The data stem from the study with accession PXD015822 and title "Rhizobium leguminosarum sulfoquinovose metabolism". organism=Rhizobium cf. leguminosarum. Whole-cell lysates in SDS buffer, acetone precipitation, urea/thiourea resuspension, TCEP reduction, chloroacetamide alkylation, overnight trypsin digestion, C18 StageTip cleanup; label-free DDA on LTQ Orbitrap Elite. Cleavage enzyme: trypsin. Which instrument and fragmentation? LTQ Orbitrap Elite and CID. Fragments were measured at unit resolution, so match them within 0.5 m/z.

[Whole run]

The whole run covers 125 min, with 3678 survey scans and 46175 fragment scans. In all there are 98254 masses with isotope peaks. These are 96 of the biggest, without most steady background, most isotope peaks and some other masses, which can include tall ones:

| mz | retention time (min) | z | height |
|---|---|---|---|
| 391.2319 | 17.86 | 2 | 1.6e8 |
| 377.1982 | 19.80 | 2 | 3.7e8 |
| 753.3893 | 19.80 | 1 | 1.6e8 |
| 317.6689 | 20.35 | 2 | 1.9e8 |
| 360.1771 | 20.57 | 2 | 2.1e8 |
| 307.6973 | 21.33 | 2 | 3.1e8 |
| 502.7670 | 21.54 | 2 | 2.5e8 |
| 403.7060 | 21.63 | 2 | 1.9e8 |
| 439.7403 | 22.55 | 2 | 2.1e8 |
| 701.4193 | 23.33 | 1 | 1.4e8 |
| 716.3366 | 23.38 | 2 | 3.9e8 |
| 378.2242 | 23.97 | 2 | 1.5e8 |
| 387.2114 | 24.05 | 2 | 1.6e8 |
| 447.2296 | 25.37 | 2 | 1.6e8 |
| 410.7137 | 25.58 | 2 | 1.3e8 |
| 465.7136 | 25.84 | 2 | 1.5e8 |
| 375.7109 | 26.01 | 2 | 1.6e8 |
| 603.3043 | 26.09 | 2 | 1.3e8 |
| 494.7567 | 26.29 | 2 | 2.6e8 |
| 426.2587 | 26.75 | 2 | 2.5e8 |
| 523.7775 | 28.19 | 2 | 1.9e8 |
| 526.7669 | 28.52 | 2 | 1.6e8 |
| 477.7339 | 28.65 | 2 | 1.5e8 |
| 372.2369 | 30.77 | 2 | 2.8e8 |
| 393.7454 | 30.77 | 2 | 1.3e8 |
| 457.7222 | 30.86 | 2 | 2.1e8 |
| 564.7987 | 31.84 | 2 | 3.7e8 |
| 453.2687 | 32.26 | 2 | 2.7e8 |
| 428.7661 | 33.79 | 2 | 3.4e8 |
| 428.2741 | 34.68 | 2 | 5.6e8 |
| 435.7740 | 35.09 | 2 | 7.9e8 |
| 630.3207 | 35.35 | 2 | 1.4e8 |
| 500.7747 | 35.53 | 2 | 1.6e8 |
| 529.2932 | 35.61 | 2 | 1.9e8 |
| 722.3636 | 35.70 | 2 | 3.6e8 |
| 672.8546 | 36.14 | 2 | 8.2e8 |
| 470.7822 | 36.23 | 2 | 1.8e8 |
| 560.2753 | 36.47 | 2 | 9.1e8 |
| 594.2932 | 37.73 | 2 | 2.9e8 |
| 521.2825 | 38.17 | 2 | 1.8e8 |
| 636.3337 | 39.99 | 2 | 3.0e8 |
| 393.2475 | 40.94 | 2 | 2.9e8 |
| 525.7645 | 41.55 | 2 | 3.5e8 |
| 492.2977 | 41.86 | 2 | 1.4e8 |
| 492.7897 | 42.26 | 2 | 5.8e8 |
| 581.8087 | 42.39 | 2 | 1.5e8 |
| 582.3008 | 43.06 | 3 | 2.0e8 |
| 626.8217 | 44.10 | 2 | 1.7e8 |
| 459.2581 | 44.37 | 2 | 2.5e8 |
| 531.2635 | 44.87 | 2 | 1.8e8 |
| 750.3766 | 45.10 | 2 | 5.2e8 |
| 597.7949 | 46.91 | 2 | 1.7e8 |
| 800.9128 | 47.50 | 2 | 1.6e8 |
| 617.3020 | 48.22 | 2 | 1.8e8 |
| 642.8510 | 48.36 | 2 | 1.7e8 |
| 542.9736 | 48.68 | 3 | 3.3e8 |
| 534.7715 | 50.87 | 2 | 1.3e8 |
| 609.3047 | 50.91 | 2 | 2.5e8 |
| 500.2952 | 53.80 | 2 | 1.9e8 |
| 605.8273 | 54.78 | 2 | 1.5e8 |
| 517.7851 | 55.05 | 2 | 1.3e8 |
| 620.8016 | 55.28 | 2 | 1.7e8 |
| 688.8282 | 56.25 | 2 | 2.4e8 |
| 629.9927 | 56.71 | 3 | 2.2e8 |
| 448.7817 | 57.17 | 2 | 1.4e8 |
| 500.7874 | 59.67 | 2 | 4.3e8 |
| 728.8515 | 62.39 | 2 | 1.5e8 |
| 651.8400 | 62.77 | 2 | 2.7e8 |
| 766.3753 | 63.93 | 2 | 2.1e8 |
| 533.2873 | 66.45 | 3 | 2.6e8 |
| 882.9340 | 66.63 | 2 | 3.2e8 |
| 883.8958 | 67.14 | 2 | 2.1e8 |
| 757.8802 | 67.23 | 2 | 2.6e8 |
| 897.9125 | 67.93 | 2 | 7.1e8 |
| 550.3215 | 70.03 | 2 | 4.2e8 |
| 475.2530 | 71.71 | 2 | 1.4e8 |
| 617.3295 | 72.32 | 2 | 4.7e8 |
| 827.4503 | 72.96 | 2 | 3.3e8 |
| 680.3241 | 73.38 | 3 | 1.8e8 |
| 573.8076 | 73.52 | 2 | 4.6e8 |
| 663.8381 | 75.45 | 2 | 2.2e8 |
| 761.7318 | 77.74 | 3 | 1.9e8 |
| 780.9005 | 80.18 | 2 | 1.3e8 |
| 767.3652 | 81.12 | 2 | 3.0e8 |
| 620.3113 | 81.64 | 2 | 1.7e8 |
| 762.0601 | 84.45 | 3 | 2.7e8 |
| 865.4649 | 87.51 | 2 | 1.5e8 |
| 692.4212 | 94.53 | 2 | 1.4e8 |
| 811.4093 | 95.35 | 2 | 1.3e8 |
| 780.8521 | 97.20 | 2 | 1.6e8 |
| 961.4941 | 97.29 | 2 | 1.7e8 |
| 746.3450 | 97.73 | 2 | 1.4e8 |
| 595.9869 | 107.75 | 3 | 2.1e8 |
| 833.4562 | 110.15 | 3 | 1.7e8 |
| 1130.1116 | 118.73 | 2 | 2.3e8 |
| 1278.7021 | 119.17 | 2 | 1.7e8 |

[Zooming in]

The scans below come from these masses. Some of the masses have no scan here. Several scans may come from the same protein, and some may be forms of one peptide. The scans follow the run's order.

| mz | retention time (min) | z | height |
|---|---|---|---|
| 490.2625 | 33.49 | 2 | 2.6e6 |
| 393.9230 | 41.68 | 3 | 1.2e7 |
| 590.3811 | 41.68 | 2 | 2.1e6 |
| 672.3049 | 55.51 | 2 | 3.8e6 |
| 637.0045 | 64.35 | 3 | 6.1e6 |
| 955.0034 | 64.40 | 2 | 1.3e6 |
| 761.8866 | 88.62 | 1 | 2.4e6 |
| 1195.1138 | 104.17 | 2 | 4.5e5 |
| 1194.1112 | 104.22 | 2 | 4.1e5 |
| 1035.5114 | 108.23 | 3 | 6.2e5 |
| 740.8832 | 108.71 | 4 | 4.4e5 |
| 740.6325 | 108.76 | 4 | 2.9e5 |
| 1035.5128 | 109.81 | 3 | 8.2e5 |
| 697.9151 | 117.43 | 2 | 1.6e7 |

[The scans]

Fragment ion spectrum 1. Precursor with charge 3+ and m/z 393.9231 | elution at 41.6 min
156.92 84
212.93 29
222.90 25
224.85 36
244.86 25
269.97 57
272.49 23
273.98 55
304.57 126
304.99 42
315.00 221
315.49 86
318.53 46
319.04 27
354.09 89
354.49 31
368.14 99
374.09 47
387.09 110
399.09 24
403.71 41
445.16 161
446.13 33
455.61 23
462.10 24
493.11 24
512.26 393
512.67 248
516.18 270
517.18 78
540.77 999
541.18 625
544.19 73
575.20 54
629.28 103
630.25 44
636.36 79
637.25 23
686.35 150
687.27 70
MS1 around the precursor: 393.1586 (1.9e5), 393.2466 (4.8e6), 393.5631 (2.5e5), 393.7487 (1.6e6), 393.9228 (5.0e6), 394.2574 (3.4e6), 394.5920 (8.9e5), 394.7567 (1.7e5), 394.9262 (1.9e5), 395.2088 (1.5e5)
Match: VGLRPIVAINK [near certain, 99%]
Fragment assignments: 156.92 -> b2 | 269.97 -> b3 | 272.49 -> y5++ | 318.53 -> b6++ | 368.14 -> b7++ | 374.09 -> y3 | 403.71 -> b8++ | 445.16 -> y4 | 446.13 -> y4 13C | 455.61 -> y8++ | 512.26 -> y9++ | 540.77 -> y10++ | 544.19 -> y5 | 636.36 -> b6 | 637.25 -> b6 13C

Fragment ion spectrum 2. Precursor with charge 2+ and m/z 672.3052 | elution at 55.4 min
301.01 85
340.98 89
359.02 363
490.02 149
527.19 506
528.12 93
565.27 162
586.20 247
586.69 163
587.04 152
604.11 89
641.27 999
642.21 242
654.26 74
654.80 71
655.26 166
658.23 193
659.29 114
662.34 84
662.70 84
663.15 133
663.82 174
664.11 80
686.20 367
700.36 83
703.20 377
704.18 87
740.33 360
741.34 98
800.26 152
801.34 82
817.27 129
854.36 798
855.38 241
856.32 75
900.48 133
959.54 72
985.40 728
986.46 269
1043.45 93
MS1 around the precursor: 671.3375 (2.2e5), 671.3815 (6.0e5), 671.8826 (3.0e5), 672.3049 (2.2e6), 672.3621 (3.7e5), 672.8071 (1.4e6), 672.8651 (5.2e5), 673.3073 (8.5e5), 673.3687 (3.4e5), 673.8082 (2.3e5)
Match: DGWMNVNPEGPK [near certain, 99%]
Fragment assignments: 301.01 -> y3 | 340.98 -> b3-H2O | 359.02 -> b3 | 490.02 -> b4 | 527.19 -> y5 | 528.12 -> y5 13C | 586.69 -> y10++ | 604.11 -> b5 | 641.27 -> y6 | 642.21 -> y6 13C | 663.15 -> precursor-H2O++ | 686.20 -> b6-NH3 | 703.20 -> b6 | 704.18 -> b6 13C | 740.33 -> y7 | 741.34 -> y7 13C | 800.26 -> b7-NH3 | 801.34 -> b7-NH3 13C | 817.27 -> b7 | 854.36 -> y8 | 855.38 -> y8 13C | 985.40 -> y9 | 986.46 -> y9 13C | 1043.45 -> b9

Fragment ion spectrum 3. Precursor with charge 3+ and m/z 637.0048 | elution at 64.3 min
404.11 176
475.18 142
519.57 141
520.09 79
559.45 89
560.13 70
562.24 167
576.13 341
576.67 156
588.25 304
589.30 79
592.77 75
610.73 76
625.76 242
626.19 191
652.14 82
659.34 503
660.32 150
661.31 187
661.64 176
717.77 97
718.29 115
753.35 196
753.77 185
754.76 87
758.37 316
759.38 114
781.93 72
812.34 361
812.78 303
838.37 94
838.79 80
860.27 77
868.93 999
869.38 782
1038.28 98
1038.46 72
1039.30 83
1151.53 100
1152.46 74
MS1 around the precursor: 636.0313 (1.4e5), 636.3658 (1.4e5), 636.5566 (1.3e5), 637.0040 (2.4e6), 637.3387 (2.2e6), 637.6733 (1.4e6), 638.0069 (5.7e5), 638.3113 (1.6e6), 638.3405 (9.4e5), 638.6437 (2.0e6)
Match: TAIDEAHQGDIVAIAGLSK [near certain, 99%]
Fragment assignments: 404.11 -> y4 | 475.18 -> y5 | 519.57 -> b10++ | 576.13 -> b11++ | 588.25 -> y6 | 589.30 -> y6 13C | 625.76 -> b12++ | 652.14 -> b13-H2O++ | 659.34 -> y7 | 660.32 -> y7 13C | 661.31 -> b13++ | 718.29 -> b14++ | 753.35 -> b15++ | 758.37 -> y8 | 759.38 -> y8 13C | 781.93 -> b16++ | 812.34 -> y16++ | 838.37 -> b17++ | 868.93 -> y17++ | 1038.28 -> b10 | 1151.53 -> b11 | 1152.46 -> b11 13C

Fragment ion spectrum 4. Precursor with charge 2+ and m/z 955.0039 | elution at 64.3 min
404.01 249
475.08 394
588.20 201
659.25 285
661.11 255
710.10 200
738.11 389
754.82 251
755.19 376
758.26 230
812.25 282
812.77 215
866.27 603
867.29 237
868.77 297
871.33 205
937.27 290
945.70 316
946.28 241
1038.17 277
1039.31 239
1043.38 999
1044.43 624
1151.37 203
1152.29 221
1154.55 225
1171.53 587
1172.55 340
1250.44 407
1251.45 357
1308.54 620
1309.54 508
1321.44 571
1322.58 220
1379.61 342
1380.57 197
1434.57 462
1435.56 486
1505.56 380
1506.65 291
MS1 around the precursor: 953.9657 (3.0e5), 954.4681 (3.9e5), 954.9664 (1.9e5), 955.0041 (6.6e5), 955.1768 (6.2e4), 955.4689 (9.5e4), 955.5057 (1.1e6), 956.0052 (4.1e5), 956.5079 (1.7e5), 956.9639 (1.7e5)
Same neutral mass as scan 3, at another charge and at about the same time. Shared peaks include scan 3's b13++, y4, y5, y6, y7, y8, y16++ and y17++.
Match: TAIDEAHQGDIVAIAGLSK [near certain, 99%]
Fragment assignments: 404.01 -> y4 | 475.08 -> y5 | 588.20 -> y6 | 659.25 -> y7 | 661.11 -> b13++ | 710.10 -> a7 | 738.11 -> b7 | 755.19 -> y15++ | 758.26 -> y8 | 812.25 -> y16++ | 866.27 -> b8 | 867.29 -> b8 13C | 868.77 -> y17++ | 871.33 -> y9 | 945.70 -> precursor-H2O++ | 1038.17 -> b10 | 1043.38 -> y11 | 1044.43 -> y11 13C | 1151.37 -> b11 | 1154.55 -> y12-NH3 | 1171.53 -> y12 | 1172.55 -> y12 13C | 1250.44 -> b12 | 1251.45 -> b12 13C | 1308.54 -> y13 | 1309.54 -> y13 13C | 1321.44 -> b13 | 1322.58 -> b13 13C | 1379.61 -> y14 | 1380.57 -> y14 13C | 1434.57 -> b14 | 1435.56 -> b14 13C | 1505.56 -> b15 | 1506.65 -> b15 13C

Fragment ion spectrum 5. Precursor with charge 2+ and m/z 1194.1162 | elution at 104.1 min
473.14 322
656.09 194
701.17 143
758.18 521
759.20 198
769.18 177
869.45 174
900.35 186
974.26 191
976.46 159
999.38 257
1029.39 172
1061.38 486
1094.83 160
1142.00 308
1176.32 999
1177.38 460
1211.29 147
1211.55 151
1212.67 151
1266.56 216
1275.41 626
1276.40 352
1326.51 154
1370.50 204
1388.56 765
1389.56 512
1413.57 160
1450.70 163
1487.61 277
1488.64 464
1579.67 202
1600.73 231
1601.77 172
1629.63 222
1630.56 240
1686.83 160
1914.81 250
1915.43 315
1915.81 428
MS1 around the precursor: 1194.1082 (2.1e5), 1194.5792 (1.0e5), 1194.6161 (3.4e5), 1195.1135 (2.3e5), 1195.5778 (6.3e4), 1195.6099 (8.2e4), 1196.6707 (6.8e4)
Match: ILSMVDGAIVLVDSSEGPMPQTK [very likely, 90%]
Fragment assignments: 473.14 -> y4 | 701.17 -> y6 | 758.18 -> y7 | 759.20 -> y7 13C | 769.18 -> b8-H2O | 900.35 -> b9 | 974.26 -> y9 | 999.38 -> b10 | 1061.38 -> y10 | 1176.32 -> y11 | 1177.38 -> y11 13C | 1211.55 -> b12 | 1275.41 -> y12 | 1276.40 -> y12 13C | 1326.51 -> b13 | 1370.50 -> y13-H2O | 1388.56 -> y13 | 1389.56 -> y13 13C | 1413.57 -> b14 | 1487.61 -> y14 | 1600.73 -> y15 | 1601.77 -> y15 13C | 1629.63 -> b16 | 1630.56 -> b16 13C | 1686.83 -> b17 | 1914.81 -> b19

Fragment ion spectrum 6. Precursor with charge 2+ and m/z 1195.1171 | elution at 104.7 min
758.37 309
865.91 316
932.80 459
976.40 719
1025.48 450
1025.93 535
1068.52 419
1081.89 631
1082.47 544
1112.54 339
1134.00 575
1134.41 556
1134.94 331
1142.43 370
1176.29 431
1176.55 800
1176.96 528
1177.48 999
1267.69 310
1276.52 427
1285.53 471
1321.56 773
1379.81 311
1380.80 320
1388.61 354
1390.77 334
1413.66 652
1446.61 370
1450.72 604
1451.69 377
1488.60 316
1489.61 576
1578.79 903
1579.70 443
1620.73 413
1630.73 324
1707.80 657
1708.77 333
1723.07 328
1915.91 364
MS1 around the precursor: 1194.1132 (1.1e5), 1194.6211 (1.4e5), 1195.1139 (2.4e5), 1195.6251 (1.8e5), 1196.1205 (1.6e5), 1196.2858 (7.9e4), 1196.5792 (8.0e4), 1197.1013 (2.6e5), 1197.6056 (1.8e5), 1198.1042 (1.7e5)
Match: LLLGEGVEKEETDFAAEVAAAVK [very likely, 90%]
Fragment assignments: 758.37 -> y8 | 976.40 -> y10 | 1025.93 -> y20++ | 1068.52 -> b10 | 1082.47 -> y21++ | 1321.56 -> y13 | 1413.66 -> b13 | 1450.72 -> y14 | 1451.69 -> y14 13C | 1578.79 -> y15 | 1579.70 -> y15 13C | 1707.80 -> y16 | 1708.77 -> y16 13C

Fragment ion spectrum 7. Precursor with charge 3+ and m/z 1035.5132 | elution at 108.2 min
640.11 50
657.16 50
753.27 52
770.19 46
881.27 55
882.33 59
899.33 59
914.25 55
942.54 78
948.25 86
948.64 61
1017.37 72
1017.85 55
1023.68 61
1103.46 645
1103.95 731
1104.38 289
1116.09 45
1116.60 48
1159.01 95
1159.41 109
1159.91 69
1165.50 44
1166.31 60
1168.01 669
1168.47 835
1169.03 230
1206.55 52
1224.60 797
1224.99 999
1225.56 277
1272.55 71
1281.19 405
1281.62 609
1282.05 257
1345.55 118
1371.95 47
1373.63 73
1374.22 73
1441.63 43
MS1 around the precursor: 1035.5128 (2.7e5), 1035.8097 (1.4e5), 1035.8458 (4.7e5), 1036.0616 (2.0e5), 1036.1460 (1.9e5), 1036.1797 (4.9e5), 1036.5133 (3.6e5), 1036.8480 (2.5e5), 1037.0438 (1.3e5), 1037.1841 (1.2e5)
Match: DENGQLLEPIEEVVVDVDEEHSGVVVQK [toss-up, 60%] / another sequence or form [toss-up, 40%]
Fragment assignments: 657.16 -> b6 | 753.27 -> b7-NH3 | 899.33 -> b8 | 948.25 -> y26-H2O+++ | 1103.95 -> y20++ | 1159.01 -> y21-H2O++ | 1168.47 -> y21++ | 1224.99 -> y22++ | 1281.62 -> y23++ | 1345.55 -> y24++ | 1373.63 -> y25++

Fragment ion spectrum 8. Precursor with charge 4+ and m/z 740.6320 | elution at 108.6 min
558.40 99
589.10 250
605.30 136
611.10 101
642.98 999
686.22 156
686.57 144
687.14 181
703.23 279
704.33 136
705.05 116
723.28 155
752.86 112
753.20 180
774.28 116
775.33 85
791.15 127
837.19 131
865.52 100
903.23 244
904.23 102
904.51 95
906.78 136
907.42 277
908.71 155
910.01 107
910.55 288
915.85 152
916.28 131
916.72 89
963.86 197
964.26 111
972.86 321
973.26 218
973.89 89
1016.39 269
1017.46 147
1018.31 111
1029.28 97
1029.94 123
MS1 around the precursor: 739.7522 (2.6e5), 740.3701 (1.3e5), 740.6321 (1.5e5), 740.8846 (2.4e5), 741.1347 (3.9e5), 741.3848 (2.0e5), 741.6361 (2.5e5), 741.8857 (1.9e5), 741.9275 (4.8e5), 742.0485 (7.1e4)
Match: HVPEPTVHEGPFTMIGTILEANPFLGR [very likely, 90%]
Fragment assignments: 589.10 -> y5 | 642.98 -> b6-H2O or b18-H2O+++ | 703.23 -> y6 | 704.33 -> y6 13C | 774.28 -> y7 | 865.52 -> b16++ | 903.23 -> y8 | 904.23 -> y8 13C | 915.85 -> b17++ | 972.86 -> b18++ | 1016.39 -> y9 | 1017.46 -> y9 13C

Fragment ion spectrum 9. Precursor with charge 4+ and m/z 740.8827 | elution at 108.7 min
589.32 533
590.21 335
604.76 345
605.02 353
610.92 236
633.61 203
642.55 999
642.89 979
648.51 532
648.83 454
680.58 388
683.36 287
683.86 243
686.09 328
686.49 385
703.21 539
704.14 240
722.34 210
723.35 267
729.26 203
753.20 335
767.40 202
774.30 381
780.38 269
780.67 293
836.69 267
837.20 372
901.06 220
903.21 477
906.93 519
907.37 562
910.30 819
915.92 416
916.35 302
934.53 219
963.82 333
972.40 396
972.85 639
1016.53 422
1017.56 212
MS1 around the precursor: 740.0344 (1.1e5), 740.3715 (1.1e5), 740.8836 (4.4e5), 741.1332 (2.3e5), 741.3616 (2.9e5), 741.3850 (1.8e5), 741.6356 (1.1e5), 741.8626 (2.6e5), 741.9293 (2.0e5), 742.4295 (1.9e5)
Match: HVPEPTVHEGPFTMIGTILEANPFLGR at M+1 [very likely, 90%]
Fragment assignments: 589.32 -> y5 | 610.92 -> b17+++ | 703.21 -> y6 | 704.14 -> y6 13C | 774.30 -> y7 | 780.67 -> b14++ | 837.20 -> b15++ | 903.21 -> y8 | 915.92 -> b17++ | 972.85 -> b18++ | 1016.53 -> y9 | 1017.56 -> y9 13C

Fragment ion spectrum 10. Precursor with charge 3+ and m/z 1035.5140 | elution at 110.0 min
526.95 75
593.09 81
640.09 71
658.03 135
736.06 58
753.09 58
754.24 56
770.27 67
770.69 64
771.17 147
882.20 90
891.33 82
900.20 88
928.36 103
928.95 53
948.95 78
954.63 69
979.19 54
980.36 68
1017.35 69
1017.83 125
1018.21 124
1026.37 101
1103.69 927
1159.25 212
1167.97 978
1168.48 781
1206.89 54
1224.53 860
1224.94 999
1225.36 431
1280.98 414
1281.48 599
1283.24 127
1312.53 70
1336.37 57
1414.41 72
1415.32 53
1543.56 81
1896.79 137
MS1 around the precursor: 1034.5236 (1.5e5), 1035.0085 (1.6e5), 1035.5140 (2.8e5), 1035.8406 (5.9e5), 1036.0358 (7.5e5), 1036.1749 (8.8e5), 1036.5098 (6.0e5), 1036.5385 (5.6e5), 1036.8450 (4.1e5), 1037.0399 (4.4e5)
Match: DENGQLLEPIEEVVVDVDEEHSGVVVQK [toss-up, 60%] / another sequence or form [toss-up, 40%]
Fragment assignments: 736.06 -> y20+++ | 770.27 -> b7 | 770.69 -> y14++ | 891.33 -> y24-H2O+++ | 1103.69 -> y20++ | 1159.25 -> y21-H2O++ | 1167.97 -> y21++ | 1224.94 -> y22++ | 1281.48 -> y23++ | 1336.37 -> y24-H2O++

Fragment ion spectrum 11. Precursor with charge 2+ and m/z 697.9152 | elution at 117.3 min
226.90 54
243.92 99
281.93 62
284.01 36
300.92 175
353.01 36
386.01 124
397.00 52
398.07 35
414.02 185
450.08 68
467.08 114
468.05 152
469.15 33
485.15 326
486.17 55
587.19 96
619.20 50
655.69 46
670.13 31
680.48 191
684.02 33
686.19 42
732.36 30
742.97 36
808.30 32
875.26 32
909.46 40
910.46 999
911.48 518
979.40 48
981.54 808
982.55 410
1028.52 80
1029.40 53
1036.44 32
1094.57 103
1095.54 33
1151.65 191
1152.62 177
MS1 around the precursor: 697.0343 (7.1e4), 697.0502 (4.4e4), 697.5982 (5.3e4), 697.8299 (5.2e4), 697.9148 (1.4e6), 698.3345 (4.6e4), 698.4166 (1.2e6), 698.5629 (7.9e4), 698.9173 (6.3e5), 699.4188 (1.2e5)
Match: DQGLAPLLDLVLK [near certain, 99%]
Fragment assignments: 226.90 -> b2-NH3 | 243.92 -> b2 | 284.01 -> b3-NH3 | 300.92 -> b3 | 386.01 -> a4 | 397.00 -> b4-NH3 | 414.02 -> b4 | 467.08 -> b5-H2O | 468.05 -> b5-NH3 | 469.15 -> b5-NH3 13C | 485.15 -> b5 | 486.17 -> b5 13C | 587.19 -> y5 | 808.30 -> b8 | 910.46 -> y8 | 911.48 -> y8 13C | 981.54 -> y9 | 982.55 -> y9 13C | 1036.44 -> b10 | 1094.57 -> y10 | 1095.54 -> y10 13C | 1151.65 -> y11

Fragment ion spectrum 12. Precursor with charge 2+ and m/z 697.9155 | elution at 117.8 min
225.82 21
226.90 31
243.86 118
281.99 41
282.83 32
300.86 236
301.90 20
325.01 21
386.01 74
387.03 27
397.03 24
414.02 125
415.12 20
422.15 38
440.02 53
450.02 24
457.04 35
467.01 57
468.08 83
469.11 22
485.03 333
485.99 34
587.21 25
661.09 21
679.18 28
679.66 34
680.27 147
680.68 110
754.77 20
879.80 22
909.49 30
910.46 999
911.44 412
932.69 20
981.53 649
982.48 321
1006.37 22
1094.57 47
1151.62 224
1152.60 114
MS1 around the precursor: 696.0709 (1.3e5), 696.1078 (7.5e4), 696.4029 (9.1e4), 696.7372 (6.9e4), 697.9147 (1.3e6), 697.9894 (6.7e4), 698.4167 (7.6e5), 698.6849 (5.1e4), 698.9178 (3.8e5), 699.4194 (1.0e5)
Same precursor as scan 11. Recurring here: that scan's b3, b4, b5, y5, y8, y9, y10 and y11.
Match: DQGLAPLLDLVLK [very likely, 90%]
Fragment assignments: 225.82 -> b2-H2O | 226.90 -> b2-NH3 | 243.86 -> b2 | 300.86 -> b3 | 386.01 -> a4 | 397.03 -> b4-NH3 | 414.02 -> b4 | 415.12 -> b4 13C | 457.04 -> a5 | 467.01 -> b5-H2O | 468.08 -> b5-NH3 | 469.11 -> b5-NH3 13C | 485.03 -> b5 | 485.99 -> b5 13C | 587.21 -> y5 | 910.46 -> y8 | 911.44 -> y8 13C | 981.53 -> y9 | 982.48 -> y9 13C | 1094.57 -> y10 | 1151.62 -> y11 | 1152.60 -> y11 13C

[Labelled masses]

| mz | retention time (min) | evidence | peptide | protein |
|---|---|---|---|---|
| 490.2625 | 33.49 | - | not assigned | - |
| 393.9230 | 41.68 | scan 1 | VGLRPIVAINK | typA |
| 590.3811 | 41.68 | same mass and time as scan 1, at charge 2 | VGLRPIVAINK | typA |
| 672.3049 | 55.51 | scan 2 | DGWMNVNPEGPK | typA |
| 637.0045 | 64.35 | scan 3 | TAIDEAHQGDIVAIAGLSK | typA |
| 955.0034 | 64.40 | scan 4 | TAIDEAHQGDIVAIAGLSK | typA |
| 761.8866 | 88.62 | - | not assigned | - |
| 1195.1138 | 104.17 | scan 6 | LLLGEGVEKEETDFAAEVAAAVK | tsf |
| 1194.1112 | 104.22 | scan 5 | ILSMVDGAIVLVDSSEGPMPQTK | typA |
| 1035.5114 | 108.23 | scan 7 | DENGQLLEPIEEVVVDVDEEHSGVVVQK (uncertain) | typA, if the peptide is right |
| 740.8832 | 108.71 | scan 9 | HVPEPTVHEGPFTMIGTILEANPFLGR at M+1 | typA |
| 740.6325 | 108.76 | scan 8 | HVPEPTVHEGPFTMIGTILEANPFLGR | typA |
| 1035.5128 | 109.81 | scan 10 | DENGQLLEPIEEVVVDVDEEHSGVVVQK (uncertain) | typA, if the peptide is right |
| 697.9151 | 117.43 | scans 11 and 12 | DQGLAPLLDLVLK | typA |

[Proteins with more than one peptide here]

- Scans 1, 2, 3, 4, 5, 8, 9, 11 and 12: 6 peptides of Large ribosomal subunit assembly factor BipA (typA, A0A7Y2R854, Rhizobium laguerreae). These scans cover residues 86-108, 117-127, 167-218 and 262-280 of its 606 residues. Scans 7 and 10 may belong here too.